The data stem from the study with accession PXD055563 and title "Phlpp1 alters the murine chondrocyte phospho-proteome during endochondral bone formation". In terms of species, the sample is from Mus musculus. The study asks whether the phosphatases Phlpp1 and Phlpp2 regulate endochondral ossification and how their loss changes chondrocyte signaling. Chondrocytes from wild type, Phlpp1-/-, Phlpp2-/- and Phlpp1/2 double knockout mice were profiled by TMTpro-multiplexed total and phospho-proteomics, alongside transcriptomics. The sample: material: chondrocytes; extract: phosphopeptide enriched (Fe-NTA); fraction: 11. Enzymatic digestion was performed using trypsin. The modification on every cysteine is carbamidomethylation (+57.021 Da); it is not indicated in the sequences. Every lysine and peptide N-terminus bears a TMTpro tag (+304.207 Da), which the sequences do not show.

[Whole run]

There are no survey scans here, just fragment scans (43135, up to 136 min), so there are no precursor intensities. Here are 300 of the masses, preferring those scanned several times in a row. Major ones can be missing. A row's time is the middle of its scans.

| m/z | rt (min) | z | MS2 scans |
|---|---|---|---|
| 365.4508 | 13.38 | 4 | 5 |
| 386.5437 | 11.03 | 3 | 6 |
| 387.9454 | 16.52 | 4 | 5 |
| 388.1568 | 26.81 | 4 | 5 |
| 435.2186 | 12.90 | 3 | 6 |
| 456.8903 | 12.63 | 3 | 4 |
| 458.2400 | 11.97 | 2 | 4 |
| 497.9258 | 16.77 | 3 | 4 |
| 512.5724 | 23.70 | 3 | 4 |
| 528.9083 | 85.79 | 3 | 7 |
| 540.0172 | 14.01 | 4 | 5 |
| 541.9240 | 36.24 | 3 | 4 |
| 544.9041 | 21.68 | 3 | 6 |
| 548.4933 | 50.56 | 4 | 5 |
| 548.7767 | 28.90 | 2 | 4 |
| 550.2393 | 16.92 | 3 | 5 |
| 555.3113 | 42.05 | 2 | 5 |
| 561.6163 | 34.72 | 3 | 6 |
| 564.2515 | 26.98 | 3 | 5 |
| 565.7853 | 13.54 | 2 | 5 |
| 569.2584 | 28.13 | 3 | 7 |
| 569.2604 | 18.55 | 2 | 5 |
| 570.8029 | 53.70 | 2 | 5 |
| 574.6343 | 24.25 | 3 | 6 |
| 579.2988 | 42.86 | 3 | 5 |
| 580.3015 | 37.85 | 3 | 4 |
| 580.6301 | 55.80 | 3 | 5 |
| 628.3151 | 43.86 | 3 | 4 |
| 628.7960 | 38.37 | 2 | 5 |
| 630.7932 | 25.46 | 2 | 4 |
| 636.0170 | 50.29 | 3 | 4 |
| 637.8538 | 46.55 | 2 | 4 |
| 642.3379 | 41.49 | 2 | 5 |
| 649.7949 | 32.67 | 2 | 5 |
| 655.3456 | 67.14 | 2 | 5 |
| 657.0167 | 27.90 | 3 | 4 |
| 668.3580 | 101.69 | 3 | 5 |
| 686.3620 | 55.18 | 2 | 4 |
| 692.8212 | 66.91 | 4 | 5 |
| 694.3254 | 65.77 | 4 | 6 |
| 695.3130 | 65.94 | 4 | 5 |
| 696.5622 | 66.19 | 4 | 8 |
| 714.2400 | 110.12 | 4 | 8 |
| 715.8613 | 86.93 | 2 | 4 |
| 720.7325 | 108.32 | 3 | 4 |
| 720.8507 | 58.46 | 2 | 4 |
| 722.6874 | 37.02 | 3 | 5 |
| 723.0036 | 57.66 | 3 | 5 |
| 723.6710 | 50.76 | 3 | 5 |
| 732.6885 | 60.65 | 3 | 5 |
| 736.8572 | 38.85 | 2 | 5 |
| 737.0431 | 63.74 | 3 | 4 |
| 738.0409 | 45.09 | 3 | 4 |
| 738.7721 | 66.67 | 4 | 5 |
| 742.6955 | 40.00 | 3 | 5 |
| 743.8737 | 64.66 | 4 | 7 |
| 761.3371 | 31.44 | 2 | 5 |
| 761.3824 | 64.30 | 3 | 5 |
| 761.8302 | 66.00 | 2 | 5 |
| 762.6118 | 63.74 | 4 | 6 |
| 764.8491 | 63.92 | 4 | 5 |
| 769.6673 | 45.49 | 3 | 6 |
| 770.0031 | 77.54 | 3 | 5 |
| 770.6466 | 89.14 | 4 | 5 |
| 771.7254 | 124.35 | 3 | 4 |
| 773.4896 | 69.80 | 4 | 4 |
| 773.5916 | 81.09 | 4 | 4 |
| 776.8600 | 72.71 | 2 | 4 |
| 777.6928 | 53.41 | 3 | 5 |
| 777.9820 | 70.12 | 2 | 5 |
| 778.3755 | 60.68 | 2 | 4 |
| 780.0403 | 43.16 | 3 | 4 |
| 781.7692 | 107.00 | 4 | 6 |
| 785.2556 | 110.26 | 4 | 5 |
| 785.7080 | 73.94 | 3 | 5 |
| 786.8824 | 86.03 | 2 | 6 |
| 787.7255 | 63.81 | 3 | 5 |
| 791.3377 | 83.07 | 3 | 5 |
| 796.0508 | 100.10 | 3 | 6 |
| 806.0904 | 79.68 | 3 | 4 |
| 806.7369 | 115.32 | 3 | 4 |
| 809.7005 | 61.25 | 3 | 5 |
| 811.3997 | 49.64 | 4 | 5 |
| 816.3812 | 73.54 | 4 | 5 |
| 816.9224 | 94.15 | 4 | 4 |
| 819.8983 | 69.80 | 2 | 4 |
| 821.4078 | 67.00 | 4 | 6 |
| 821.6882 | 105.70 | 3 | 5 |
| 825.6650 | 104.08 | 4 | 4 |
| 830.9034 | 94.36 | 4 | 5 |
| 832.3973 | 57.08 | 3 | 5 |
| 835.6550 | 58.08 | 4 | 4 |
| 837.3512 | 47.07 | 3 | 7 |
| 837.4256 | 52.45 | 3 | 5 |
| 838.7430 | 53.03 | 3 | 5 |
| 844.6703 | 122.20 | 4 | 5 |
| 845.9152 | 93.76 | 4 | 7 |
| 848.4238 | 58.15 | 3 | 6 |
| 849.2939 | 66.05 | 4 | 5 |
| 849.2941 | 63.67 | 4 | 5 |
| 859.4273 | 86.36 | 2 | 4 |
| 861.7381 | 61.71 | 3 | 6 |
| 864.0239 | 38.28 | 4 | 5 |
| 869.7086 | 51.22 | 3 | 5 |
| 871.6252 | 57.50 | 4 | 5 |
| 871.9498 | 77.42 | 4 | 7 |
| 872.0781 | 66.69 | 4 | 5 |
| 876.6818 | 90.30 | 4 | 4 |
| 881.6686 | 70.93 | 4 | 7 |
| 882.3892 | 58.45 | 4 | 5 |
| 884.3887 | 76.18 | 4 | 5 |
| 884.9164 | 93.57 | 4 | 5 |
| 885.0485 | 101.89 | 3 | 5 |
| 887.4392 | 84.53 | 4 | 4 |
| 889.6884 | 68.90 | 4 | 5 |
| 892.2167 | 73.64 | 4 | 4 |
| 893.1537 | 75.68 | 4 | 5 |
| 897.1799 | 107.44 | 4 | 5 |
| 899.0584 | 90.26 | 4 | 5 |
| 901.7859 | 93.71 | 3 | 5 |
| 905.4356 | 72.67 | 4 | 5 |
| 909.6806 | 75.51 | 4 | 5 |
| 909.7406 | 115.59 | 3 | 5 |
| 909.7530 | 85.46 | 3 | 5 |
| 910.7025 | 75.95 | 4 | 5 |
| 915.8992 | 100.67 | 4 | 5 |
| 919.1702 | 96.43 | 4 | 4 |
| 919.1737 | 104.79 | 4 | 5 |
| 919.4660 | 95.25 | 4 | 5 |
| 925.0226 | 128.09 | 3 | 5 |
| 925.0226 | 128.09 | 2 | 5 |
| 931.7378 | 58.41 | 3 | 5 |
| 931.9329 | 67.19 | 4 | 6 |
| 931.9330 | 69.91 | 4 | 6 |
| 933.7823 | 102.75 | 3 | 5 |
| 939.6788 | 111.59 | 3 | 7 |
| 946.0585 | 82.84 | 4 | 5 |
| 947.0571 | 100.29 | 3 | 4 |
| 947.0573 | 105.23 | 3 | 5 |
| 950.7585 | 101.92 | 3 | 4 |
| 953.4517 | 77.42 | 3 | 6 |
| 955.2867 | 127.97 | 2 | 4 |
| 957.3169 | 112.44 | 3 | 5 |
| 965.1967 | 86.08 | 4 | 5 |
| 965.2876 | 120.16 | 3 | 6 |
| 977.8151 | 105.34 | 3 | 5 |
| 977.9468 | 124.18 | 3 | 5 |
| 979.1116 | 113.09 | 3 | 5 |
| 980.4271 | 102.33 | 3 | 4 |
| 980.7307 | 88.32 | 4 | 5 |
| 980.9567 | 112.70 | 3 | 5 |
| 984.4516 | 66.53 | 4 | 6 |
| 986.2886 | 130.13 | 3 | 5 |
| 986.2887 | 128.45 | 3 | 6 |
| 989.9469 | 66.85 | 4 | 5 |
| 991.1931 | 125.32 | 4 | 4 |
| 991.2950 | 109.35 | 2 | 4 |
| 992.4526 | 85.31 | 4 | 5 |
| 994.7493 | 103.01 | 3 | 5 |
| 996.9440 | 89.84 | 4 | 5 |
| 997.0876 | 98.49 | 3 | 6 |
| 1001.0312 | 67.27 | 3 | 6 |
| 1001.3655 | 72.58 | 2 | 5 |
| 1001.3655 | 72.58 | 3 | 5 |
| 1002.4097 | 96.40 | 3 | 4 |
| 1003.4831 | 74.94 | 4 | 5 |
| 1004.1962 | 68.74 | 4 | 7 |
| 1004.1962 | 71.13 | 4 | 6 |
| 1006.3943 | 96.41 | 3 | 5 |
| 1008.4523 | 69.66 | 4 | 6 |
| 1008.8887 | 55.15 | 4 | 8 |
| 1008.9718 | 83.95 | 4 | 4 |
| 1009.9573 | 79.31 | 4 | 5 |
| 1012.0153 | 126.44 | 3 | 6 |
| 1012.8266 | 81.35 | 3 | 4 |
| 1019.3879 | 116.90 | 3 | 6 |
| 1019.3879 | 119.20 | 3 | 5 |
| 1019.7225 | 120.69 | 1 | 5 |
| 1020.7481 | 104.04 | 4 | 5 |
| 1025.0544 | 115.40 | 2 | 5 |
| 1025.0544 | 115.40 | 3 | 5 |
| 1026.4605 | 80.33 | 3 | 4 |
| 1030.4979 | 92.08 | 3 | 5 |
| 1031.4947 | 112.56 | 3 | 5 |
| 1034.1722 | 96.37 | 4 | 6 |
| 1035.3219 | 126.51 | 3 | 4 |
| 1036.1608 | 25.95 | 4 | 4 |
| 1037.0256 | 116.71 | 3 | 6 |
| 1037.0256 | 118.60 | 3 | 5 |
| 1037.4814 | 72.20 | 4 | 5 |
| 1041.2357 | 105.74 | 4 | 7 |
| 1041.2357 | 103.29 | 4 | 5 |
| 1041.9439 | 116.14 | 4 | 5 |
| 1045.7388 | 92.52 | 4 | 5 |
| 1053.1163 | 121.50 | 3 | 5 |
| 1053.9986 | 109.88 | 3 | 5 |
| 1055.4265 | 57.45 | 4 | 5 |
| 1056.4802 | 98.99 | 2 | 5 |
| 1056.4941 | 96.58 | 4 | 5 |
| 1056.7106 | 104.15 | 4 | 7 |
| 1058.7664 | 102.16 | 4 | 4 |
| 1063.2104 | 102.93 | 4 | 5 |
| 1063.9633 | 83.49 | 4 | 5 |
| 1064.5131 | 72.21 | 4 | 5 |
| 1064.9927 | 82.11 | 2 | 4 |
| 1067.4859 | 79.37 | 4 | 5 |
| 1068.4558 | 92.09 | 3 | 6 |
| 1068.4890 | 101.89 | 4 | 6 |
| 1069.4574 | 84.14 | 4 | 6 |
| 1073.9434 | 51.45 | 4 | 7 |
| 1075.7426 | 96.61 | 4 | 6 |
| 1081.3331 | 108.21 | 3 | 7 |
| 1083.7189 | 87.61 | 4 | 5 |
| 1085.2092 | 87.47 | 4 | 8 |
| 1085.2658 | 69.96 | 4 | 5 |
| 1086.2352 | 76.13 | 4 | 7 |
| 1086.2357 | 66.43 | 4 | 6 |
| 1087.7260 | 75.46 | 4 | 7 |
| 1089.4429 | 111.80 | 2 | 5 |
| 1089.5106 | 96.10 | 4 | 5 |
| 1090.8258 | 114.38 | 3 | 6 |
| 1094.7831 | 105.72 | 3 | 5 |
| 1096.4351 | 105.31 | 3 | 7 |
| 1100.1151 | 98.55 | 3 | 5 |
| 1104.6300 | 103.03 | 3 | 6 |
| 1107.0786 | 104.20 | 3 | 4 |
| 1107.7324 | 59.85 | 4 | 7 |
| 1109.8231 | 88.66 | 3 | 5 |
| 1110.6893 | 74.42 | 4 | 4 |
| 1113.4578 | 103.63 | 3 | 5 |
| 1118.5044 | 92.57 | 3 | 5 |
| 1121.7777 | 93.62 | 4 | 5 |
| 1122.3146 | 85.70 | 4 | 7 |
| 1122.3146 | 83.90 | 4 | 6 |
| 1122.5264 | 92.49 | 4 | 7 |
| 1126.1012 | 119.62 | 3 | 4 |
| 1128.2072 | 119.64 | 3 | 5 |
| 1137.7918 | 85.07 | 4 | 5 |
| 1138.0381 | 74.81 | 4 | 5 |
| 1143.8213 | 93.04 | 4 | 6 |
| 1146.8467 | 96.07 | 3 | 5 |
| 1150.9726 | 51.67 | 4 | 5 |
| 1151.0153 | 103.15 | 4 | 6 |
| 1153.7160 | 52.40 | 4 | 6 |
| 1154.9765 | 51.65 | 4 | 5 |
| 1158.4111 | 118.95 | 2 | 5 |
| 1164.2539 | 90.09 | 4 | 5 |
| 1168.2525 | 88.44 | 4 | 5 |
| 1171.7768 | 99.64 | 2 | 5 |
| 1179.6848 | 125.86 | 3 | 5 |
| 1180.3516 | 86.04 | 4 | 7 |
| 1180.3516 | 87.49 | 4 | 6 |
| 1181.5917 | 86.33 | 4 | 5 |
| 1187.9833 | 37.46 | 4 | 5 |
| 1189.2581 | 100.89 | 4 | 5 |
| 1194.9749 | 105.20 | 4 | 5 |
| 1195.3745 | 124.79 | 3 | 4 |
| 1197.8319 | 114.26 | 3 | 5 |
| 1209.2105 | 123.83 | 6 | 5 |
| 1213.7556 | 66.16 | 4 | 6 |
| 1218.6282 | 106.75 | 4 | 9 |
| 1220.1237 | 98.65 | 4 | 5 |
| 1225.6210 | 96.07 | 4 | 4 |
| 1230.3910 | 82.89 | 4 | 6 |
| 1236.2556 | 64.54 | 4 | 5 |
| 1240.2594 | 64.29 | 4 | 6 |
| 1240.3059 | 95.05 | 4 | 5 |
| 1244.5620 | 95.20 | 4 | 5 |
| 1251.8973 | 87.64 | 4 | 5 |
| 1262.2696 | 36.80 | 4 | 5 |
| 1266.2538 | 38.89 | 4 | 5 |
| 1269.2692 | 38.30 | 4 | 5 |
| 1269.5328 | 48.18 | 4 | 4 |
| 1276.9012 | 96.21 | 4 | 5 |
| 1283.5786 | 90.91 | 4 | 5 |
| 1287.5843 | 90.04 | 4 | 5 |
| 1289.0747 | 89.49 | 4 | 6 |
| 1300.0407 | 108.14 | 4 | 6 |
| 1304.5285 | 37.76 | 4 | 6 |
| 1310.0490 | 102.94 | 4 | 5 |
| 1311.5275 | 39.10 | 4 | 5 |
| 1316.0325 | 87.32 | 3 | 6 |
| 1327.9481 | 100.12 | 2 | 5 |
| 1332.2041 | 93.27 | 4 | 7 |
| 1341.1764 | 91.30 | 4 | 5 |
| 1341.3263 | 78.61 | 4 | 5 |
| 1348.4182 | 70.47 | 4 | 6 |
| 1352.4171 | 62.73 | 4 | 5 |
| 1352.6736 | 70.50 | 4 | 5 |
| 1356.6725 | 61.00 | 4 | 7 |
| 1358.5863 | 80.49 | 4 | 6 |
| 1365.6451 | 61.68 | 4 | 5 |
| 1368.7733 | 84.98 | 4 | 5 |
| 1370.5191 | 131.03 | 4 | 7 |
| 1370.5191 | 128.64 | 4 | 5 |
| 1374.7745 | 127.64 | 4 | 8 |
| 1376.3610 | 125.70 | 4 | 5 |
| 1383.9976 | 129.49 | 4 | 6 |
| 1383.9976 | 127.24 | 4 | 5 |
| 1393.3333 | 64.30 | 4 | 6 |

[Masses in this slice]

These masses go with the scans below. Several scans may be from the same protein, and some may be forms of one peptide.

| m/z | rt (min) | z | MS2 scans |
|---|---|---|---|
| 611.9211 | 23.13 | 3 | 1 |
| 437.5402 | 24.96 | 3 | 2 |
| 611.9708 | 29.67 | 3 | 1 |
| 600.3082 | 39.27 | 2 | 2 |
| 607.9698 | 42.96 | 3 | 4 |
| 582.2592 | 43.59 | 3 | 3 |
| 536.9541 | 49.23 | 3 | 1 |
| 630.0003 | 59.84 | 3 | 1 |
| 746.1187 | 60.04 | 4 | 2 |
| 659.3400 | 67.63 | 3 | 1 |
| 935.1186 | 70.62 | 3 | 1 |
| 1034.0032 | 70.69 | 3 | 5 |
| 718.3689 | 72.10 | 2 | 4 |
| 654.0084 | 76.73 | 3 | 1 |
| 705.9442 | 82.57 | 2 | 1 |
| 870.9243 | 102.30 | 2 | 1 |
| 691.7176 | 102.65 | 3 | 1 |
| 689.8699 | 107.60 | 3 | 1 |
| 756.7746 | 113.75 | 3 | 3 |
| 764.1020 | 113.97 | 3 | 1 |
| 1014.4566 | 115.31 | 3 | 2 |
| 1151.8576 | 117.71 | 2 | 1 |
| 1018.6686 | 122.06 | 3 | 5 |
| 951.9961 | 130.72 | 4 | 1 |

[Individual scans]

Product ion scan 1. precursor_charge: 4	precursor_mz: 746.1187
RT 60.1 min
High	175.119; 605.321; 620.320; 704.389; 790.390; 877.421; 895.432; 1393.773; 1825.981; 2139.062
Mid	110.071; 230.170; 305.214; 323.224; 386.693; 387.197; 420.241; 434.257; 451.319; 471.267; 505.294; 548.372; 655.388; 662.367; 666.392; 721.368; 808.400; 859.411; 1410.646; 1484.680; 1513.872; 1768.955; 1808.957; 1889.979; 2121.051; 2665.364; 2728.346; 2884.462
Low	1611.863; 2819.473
What it could be:
- EADTSSVGGM[Oxidation]DIELNRKS[Phospho]PDR, 99%
Peak assignments:
620.320,b3
877.421,b6-H2O
175.119,y1
895.432,b6
790.390,b5-H2O
1889.979,y14-H3PO4
387.197,y3
505.294,b2
434.257,b1
808.400,b5
721.368,b4
305.214,intact tag
1513.872,y10-H3PO4
1611.863,y10

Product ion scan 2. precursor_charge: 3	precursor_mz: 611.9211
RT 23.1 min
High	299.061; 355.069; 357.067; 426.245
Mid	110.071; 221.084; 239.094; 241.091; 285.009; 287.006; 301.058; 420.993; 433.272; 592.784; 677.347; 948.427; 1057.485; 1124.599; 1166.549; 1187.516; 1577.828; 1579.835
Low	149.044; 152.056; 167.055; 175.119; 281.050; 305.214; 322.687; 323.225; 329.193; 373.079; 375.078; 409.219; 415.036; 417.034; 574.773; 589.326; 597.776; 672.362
What it could be:
- QS[Phospho]STDS[Phospho]SGGHPGPR, 25%
- QS[Phospho]STDSS[Phospho]GGHPGPR, 20%
- QSS[Phospho]TDS[Phospho]SGGHPGPR, 15%
- QSS[Phospho]TDSS[Phospho]GGHPGPR, 15%
Peak assignments under the best match:
426.245,y4
433.272,b1
110.071,Imm-H
677.347,y7
948.427,y10-H3PO4
329.193,y3
409.219,y4-NH3
175.119,y1
305.214,intact tag
589.326,b3-H3PO4

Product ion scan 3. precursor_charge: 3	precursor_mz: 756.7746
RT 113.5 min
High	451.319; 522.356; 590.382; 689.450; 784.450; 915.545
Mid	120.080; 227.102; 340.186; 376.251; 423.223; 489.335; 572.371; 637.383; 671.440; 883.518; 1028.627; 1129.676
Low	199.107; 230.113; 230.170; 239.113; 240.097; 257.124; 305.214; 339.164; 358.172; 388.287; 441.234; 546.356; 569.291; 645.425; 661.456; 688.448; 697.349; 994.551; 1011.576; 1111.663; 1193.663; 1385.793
What it could be:
- ALTVPELTQQVFDAK, 99%
Peak assignments:
689.450,b4
784.450,y4
590.382,b3
915.545,b6
522.356,y2
451.319,y1
671.440,b4-H2O
637.383,y3
227.102,int. PE
120.080,Imm-F
1028.627,b7
883.518,y5
1129.676,b8
489.335,b2
376.251,b1
572.371,b3-H2O
340.186,int. PEL
230.113,int. TQ
305.214,intact tag
1385.793,b10
661.456,a4
697.349,int. PELTQQ
199.107,int. PE-CO
358.172,int. TQQ
1011.576,y6
441.234,int. PELT
257.124,int. QQ
1111.663,b8-H2O
994.551,y6-NH3
569.291,int. PELTQ

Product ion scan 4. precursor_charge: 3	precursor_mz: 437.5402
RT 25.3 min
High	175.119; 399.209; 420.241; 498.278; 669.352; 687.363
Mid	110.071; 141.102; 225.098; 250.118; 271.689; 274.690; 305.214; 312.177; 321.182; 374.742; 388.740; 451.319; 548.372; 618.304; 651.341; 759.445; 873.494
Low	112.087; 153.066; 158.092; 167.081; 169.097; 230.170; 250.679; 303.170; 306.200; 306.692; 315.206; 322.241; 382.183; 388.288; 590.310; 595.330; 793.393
What it could be:
- DES[Phospho]PVSHR, 99%
Peak assignments:
399.209,y3
175.119,y1
420.241,b1
498.278,y4
618.304,b3-H3PO4
110.071,Imm-H
305.214,intact tag
312.177,y2
382.183,y3-NH3
595.330,y5
158.092,y1-NH3
112.087,Imm-R-NH3
793.393,y7-H3PO4

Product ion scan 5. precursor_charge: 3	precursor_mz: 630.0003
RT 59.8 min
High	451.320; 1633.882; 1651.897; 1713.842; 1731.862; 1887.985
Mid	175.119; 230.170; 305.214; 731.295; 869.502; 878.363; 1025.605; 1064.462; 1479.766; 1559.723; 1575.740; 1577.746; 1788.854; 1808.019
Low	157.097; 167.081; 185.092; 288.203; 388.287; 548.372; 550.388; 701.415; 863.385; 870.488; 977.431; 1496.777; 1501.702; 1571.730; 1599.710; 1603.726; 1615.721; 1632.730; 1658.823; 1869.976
What it could be:
- SLY[Phospho]DRPASYK, 70%
- S[Phospho]LYDRPASYK, 20%
Peak assignments under the best match:
1887.985,parent
451.320,y1
1025.605,y6
305.214,intact tag
869.502,y5
863.385,b4
701.415,y3

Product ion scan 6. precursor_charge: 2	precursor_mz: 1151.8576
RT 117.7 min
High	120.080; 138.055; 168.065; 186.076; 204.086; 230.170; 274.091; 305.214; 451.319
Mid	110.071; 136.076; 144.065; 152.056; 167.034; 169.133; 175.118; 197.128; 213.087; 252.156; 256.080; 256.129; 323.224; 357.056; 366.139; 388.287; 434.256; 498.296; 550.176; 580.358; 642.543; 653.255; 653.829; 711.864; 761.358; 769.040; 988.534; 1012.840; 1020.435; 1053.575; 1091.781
What it could be: no confident match

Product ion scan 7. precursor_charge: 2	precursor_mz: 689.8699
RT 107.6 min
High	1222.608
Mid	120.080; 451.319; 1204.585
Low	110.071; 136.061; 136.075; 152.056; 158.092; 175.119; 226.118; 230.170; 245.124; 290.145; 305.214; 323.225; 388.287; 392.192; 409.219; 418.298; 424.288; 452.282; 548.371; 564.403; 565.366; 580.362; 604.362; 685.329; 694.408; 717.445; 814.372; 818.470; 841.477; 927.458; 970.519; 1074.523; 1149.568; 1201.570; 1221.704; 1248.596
What it could be:
- FLEFEFSR, 99%
Peak assignments:
120.080,Imm-F
694.408,b3
175.119,y1
685.329,y5
409.219,y3
305.214,intact tag
452.282,b1
970.519,b5
841.477,b4
927.458,y7
565.366,b2
245.124,y2-NH3
158.092,y1-NH3
392.192,y3-NH3
814.372,y6
424.288,a1

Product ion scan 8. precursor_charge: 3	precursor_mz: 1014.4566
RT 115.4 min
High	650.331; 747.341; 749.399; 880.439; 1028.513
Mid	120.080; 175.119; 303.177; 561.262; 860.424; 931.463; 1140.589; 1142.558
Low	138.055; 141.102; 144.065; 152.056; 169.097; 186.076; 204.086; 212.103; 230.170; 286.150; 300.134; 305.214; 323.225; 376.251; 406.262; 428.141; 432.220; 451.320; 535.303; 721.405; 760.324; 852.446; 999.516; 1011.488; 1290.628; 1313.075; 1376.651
What it could be:
- TEDVMFIS[Phospho]DNESFNPALWEEQR, 95%
- TEDVMFISDNES[Phospho]FNPALWEEQR, 5%
Peak assignments under the best match:
1028.513,y8
880.439,b5
749.399,b4
650.331,b3
747.341,y5
120.080,Imm-F
561.262,y4
860.424,y6
303.177,y2
1142.558,y9
175.119,y1
1140.589,b7
931.463,y7
432.220,y3
169.097,int. PA
852.446,a5
305.214,intact tag
1376.651,y11
141.102,int. PA-CO
721.405,a4
286.150,y2-NH3
212.103,int. NP
535.303,b2
406.262,b1
1011.488,y8-NH3

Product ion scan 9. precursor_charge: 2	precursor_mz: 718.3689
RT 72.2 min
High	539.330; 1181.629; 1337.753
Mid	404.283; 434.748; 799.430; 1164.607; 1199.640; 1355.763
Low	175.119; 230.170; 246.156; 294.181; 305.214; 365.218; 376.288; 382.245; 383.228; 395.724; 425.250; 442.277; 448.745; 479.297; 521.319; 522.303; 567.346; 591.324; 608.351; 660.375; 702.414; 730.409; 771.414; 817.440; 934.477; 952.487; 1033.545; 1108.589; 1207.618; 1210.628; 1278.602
What it could be:
- VYYS[Phospho]PPVAR, 99%
Peak assignments:
539.330,y5
799.430,b4-H3PO4
404.283,b1
175.119,y1
567.346,b2
934.477,y8-H3PO4
376.288,a1
522.303,y5-NH3
305.214,intact tag
730.409,b3
771.414,y7-H3PO4
442.277,y4
608.351,y6-H3PO4
246.156,y2
294.181,int. PPV
425.250,y4-NH3
365.218,int. PPVA
702.414,a3

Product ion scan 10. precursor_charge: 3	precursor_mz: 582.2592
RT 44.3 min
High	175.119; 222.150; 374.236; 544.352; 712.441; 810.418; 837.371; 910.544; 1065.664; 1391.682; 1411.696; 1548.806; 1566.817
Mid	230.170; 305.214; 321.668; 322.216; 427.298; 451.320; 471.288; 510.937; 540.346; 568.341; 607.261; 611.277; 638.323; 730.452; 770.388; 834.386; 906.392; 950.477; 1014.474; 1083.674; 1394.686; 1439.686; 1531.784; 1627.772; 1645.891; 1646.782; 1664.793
What it could be:
- RT[Phospho]VS[Phospho]PEGYSER, 99%
Peak assignments:
837.371,y7
810.418,b4-H3PO4
175.119,y1
544.352,b2-H3PO4
611.277,y5
321.668,b2^2+
322.216,b3-H3PO4^2+
906.392,y8-H3PO4
305.214,intact tag

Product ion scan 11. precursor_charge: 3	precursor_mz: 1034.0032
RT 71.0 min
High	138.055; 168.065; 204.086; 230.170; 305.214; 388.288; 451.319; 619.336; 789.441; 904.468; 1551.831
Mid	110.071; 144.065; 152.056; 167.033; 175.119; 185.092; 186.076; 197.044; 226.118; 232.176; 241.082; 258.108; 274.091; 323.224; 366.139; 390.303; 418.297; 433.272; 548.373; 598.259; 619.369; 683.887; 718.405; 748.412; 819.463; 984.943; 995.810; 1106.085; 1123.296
What it could be: unidentified

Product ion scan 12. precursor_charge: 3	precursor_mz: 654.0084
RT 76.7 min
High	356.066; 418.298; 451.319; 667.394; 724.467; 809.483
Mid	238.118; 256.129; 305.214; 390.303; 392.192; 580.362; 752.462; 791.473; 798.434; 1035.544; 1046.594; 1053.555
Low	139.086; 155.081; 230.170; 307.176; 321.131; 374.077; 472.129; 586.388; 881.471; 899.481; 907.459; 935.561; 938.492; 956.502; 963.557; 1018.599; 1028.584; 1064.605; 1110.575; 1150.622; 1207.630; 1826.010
What it could be:
- LPAS[Phospho]PGPGTMSEK, 99%
Peak assignments:
418.298,b1
667.394,y3
809.483,b6-H3PO4
451.319,y1
798.434,y4
752.462,b5-H3PO4
580.362,y2
1053.555,y7
390.303,a1
1035.544,y7-H2O
305.214,intact tag
238.118,int. PGT-H2O
256.129,int. PGT
963.557,b8-H3PO4
899.481,y5
956.502,y6
155.081,int. PG
586.388,b3
1110.575,y8
881.471,y5-H2O
907.459,b6
938.492,y6-H2O
1207.630,y9
1064.605,b9-H3PO4

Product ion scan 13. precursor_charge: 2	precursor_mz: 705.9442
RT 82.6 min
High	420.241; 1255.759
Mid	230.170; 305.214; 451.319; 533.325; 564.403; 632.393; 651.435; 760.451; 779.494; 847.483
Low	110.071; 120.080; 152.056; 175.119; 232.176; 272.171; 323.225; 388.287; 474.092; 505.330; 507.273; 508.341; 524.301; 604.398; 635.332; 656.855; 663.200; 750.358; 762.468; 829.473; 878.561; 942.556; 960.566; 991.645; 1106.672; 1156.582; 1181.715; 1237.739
What it could be:
- DLVQSLK, 99%
Peak assignments:
420.241,b1
451.319,y1
632.393,b3
533.325,b2
760.451,b4
651.435,y3
779.494,y4
305.214,intact tag
847.483,b5
564.403,y2
960.566,b6
942.556,b6-H2O
991.645,y6
878.561,y5
604.398,a3
762.468,y4-NH3
829.473,b5-H2O
505.330,a2

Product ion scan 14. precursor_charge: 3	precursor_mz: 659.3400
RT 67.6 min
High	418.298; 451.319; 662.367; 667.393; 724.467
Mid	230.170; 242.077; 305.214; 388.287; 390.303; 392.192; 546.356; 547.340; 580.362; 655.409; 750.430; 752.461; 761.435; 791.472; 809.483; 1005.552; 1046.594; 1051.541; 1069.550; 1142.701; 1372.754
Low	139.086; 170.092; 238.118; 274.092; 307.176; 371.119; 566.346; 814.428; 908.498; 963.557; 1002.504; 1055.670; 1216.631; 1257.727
Relative to scan 12, this peptide measures about 15.99 Da heavier. Shared peaks include scan 12's b1, y1, y2 and y3. Shifted by that mass: scan 12's y4 to 814.428, y7 to 1069.550.
What it could be:
- LPAS[Phospho]PGPGTM[Oxidation]SEK, 99%
Peak assignments:
418.298,b1
451.319,y1
667.393,y3
809.483,b6-H3PO4
1069.550,y7
305.214,intact tag
390.303,a1
655.409,b4-H3PO4
580.362,y2
752.461,b5-H3PO4
1051.541,y7-H2O
1005.552,y7-CH4SO
750.430,y4-CH4SO
814.428,y4
963.557,b8-H3PO4
908.498,y6-CH4SO

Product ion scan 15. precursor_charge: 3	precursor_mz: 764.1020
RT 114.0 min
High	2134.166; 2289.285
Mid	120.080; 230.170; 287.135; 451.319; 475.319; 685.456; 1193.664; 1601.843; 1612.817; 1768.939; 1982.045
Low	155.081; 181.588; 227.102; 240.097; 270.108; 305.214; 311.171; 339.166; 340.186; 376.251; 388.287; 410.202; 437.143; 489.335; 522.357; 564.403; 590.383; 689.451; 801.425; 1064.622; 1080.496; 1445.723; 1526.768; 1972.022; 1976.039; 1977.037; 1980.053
What it could be:
- ALTVPELTQQVFDAK plus a sodium ion in place of a proton (+21.982 Da), site not determined, 40%
Peak assignments:
1601.843,y11
451.319,y1
120.080,Imm-F
1768.939,b13
376.251,b1
305.214,intact tag
522.357,y2
689.451,b4
590.383,b3
801.425,y11^2+
489.335,b2

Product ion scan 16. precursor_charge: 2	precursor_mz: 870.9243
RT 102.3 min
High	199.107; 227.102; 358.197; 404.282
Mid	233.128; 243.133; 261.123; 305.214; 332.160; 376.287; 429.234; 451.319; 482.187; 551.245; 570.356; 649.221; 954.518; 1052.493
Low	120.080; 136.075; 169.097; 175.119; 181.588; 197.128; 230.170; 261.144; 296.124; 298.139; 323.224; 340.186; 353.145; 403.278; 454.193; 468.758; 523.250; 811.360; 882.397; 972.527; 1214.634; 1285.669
What it could be:
- VPS[Phospho]PTGEPYAPEL, 95%
- VPSPT[Phospho]GEPYAPEL, 5%
Peak assignments under the best match:
404.282,b1
358.197,y3
227.102,int. EP
199.107,int. PT
376.287,a1
233.128,int. PY-CO
243.133,y2-H2O
261.123,int. PY
954.518,b7-H3PO4
570.356,b3-H3PO4
305.214,intact tag
332.160,int. PYA
649.221,int. PS[Phospho]PTGE
1052.493,b7
429.234,y4
261.144,y2
169.097,int. AP
340.186,y3-H2O
298.139,int. APE
136.075,Imm-Y
1214.634,b9-H3PO4
1285.669,b10-H3PO4

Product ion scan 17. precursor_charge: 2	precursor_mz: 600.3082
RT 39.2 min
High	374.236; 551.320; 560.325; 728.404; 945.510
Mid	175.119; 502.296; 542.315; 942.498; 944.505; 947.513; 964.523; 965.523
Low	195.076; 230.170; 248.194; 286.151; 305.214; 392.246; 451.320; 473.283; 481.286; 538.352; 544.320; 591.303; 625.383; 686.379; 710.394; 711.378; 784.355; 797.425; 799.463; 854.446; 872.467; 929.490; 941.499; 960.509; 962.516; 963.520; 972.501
What it could be:
- S[Phospho]PSAGIQR, 99%
Peak assignments:
551.320,parent-H3PO4^2+
728.404,y7
175.119,y1
686.379,b5-H3PO4
305.214,intact tag
286.151,y2-NH3
544.320,y5
473.283,y4
799.463,b6-H3PO4
591.303,parent-H2O^2+
710.394,y7-H2O
711.378,y7-NH3
784.355,b5

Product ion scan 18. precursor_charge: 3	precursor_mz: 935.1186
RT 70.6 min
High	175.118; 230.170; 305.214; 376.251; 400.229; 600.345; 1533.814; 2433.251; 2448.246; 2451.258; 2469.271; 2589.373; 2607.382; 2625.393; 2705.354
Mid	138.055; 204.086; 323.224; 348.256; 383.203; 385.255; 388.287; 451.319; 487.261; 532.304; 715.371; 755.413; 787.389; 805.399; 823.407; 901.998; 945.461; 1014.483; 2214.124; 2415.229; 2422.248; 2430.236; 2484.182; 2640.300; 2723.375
What it could be:
- ASS[Phospho]SADVGISKS[Phospho]TEDLSPQR, 50%
- ASSS[Phospho]ADVGISKS[Phospho]TEDLSPQR, 25%
- AS[Phospho]SSADVGISKS[Phospho]TEDLSPQR, 15%
Peak assignments under the best match:
600.345,y5
175.118,y1
376.251,b1
305.214,intact tag
1533.814,y11-H3PO4
400.229,y3
715.371,y6
383.203,y3-NH3
901.998,y14-H3PO4^2+
805.399,b6-H3PO4
945.461,y8
1014.483,y9-H3PO4
487.261,y4
532.304,b3-H3PO4
348.256,a1

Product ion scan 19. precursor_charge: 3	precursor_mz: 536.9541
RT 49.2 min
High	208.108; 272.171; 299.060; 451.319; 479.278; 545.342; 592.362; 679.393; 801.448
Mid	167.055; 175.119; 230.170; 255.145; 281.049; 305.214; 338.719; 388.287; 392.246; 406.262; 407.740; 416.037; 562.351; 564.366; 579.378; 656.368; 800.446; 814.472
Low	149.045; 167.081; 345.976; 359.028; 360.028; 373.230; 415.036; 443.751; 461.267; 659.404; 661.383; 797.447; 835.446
What it could be:
- SSISSS[Phospho]PQK, 95%
Peak assignments:
451.319,y1
479.278,b2
679.393,b4
592.362,b3
562.351,y2-NH3
579.378,y2
305.214,intact tag
564.366,a3
338.719,y3^2+
392.246,b1
373.230,y4-H3PO4^2+
835.446,b6-H3PO4
661.383,b4-H2O
461.267,b2-H2O
659.404,y3-NH3

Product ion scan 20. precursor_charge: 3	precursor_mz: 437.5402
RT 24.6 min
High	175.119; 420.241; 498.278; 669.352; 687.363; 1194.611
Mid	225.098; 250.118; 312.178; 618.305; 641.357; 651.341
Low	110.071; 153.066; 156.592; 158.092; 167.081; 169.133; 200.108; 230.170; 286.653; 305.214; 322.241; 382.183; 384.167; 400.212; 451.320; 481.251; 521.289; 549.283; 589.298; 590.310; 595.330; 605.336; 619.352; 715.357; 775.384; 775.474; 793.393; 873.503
Same precursor as scan 4. The peaks in common include scan 4's b1, y1, y2, y4 and y5.
What it could be:
- DES[Phospho]PVSHR, 99%
Peak assignments:
420.241,b1
498.278,y4
175.119,y1
618.305,b3-H3PO4
312.178,y2
305.214,intact tag
715.357,b4-H3PO4
110.071,Imm-H
382.183,y3-NH3
595.330,y5
158.092,y1-NH3
793.393,y7-H3PO4
549.283,b2
200.108,y3^2+
521.289,a2
156.592,y2^2+
481.251,y4-NH3

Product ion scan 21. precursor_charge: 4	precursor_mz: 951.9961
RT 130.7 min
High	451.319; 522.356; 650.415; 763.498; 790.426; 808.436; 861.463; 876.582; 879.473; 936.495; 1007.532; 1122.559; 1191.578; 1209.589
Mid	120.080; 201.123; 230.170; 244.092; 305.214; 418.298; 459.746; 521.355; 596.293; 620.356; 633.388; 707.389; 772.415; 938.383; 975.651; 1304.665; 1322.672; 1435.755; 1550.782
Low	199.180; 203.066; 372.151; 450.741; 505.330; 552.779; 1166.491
What it could be:
- LSDSTAGADSLLDISS[Phospho]EADQQDLLVLLQAK, 50%
- LSDSTAGADSLLDIS[Phospho]SEADQQDLLVLLQAK, 50%
Peak assignments under the best match:
451.319,y1
522.356,y2
936.495,b7
1007.532,b8
650.415,y3
879.473,b6
861.463,b6-H2O
1209.589,b10
763.498,y4
1191.578,b10-H2O
876.582,y5
1122.559,b9
808.436,b5
790.426,b5-H2O
620.356,b3
1550.782,b13
418.298,b1
633.388,y3-NH3
1304.665,b11-H2O
975.651,y6
1435.755,b12
244.092,int. DQ
1322.672,b11
707.389,b4
201.123,int. SL
305.214,intact tag
203.066,int. SD
372.151,int. DQQ
505.330,b2

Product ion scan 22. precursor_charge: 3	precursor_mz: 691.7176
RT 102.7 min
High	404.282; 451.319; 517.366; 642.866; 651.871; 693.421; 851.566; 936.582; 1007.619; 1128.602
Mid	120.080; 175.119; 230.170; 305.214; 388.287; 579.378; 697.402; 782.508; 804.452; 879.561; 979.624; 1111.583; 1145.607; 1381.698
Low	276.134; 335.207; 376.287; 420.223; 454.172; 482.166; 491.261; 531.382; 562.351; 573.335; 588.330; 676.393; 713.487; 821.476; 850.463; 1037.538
What it could be:
- VLPVS[Phospho]PGAFQNQK, 99%
Peak assignments:
517.366,b2
451.319,y1
936.582,b7-H3PO4
1007.619,b8-H3PO4
404.282,b1
693.421,y3
879.561,b6-H3PO4
120.080,Imm-F
782.508,b5-H3PO4
305.214,intact tag
579.378,y2
804.452,y4-NH3
821.476,y4
276.134,int. FQ
676.393,y3-NH3
713.487,b4
562.351,y2-NH3
376.287,a1

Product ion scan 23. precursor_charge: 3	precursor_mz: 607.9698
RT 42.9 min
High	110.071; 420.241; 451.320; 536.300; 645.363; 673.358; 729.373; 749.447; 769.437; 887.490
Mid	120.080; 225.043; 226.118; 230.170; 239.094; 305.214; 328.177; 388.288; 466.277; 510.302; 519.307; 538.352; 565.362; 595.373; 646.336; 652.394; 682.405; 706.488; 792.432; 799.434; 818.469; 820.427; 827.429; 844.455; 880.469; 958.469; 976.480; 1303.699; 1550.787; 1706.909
What it could be:
- DPET[Phospho]PQSSGSK as its M+1 isotope, 99%
Peak assignments:
420.241,b1
729.373,b4-H3PO4
451.320,y1
769.437,y5
595.373,y3
646.336,b3
305.214,intact tag
682.405,y4
538.352,y2
880.469,y6-NH3

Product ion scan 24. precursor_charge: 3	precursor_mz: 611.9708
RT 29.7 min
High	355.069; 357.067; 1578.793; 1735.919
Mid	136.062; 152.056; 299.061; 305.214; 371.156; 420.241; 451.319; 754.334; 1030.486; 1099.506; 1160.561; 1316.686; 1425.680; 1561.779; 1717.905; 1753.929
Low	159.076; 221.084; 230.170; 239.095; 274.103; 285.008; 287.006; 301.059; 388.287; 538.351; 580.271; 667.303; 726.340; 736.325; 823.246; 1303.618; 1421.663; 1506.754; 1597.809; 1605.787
What it could be:
- DHSRDDS[Phospho]VSK, 85%
Peak assignments:
451.319,y1
1030.486,b6
420.241,b1
1316.686,y9-H3PO4
1099.506,b7-H3PO4
305.214,intact tag
538.351,y2

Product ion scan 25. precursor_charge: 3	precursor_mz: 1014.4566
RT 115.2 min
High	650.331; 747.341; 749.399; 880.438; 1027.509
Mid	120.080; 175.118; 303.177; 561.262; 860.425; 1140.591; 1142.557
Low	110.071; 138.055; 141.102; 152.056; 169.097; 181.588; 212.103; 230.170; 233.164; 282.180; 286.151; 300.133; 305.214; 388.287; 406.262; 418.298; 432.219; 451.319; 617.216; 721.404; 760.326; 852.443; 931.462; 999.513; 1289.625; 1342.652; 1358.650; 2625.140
The same precursor as scan 8 and at about the same time. A modification may sit on another residue here, which would move the fragments between the two sites. Recurring here: that scan's y1, y2, y3, y4, y5, y6, y7 and y9.
What it could be:
- TEDVMFISDNES[Phospho]FNPALWEEQR, 98%
Peak assignments:
1027.509,b6
880.438,b5
749.399,b4
747.341,y5
650.331,b3
120.080,Imm-F
561.262,y4
860.425,y6
1140.591,b7
303.177,y2
1142.557,y9
175.118,y1
432.219,y3
999.513,a6
931.462,y7
169.097,int. PA
305.214,intact tag
1358.650,y11-H3PO4
286.151,y2-NH3
721.404,a4
406.262,b1
1342.652,b9
212.103,int. NP
282.180,int. PAL
852.443,a5
1289.625,y10
141.102,int. PA-CO

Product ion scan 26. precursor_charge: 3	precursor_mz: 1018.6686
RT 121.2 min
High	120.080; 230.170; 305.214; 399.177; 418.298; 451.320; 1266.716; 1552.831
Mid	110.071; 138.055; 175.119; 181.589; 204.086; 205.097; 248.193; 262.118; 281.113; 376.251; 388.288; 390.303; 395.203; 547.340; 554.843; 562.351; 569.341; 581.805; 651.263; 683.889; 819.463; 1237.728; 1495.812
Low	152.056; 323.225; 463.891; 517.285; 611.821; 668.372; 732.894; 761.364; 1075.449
What it could be: no confident match

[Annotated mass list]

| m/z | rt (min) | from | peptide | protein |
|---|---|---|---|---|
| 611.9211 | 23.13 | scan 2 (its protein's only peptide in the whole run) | QS[Phospho]STDS[Phospho]SGGHPGPR (only a guess) | Wwtr1, if the peptide is right (rests on one peptide) |
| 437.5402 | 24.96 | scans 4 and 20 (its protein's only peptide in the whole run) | DES[Phospho]PVSHR | Cdk13 (rests on one peptide) |
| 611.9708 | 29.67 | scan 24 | DHSRDDS[Phospho]VSK | Nktr |
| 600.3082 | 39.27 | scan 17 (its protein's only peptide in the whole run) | S[Phospho]PSAGIQR | Cdca3 (rests on one peptide) |
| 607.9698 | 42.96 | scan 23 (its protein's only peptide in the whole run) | DPET[Phospho]PQSSGSK as its M+1 isotope | Cdca3 (rests on one peptide) |
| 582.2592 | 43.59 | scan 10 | RT[Phospho]VS[Phospho]PEGYSER | Nktr |
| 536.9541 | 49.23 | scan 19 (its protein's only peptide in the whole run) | SSISSS[Phospho]PQK | Ubap2l (rests on one peptide) |
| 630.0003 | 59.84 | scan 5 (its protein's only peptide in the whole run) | SLY[Phospho]DRPASYK (site uncertain) | Pdgfra (rests on one peptide) |
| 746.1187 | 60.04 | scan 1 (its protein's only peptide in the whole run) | EADTSSVGGM[Oxidation]DIELNRKS[Phospho]PDR | Nbn (rests on one peptide) |
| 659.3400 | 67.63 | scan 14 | LPAS[Phospho]PGPGTM[Oxidation]SEK | Ptms |
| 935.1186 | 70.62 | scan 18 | ASS[Phospho]SADVGISKS[Phospho]TEDLSPQR (site uncertain) | Erbin |
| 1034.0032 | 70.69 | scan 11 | unknown | - |
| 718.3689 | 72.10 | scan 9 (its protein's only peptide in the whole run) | VYYS[Phospho]PPVAR | Mtcl2 (rests on one peptide) |
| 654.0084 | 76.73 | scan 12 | LPAS[Phospho]PGPGTMSEK | Ptms |
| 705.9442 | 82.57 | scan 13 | DLVQSLK | P4ha2 (or a close relative) |
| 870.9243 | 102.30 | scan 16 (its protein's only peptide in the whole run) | VPS[Phospho]PTGEPYAPEL (site uncertain) | Mfsd5 (rests on one peptide) |
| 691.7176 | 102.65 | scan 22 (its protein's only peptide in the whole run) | VLPVS[Phospho]PGAFQNQK | Zfp719 (rests on one peptide) |
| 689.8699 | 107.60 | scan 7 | FLEFEFSR | Cd109 |
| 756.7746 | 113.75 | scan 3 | ALTVPELTQQVFDAK | Tubb5 |
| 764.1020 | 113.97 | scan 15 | ALTVPELTQQVFDAK, carrying a sodium ion in place of a proton (+21.982 Da) at an undetermined site (only a guess) | Tubb5, if the peptide is right |
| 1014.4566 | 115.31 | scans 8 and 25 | TEDVMFISDNES[Phospho]FNPALWEEQR | Erbin |
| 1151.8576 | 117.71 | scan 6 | unknown | - |
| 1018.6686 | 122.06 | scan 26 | unknown | - |
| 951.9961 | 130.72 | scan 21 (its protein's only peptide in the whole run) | LSDSTAGADSLLDISS[Phospho]EADQQDLLVLLQAK (site uncertain) | Rai14 (rests on one peptide) |

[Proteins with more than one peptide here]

- Scans 8, 18 and 25: 2 peptides of Erbin (Erbin, Q80TH2). These scans cover residues 433-454 and 838-857 of its 1402 residues.
- Scans 10 and 24: 2 peptides of NK-tumor recognition protein (Nktr, P30415). These scans cover residues 252-262 and 860-869 of its 1453 residues.
- Scans 17 and 23: 2 peptides of Cell division cycle-associated protein 3 (Cdca3, Q99M54). These scans cover residues 29-36 and 173-183 of its 266 residues.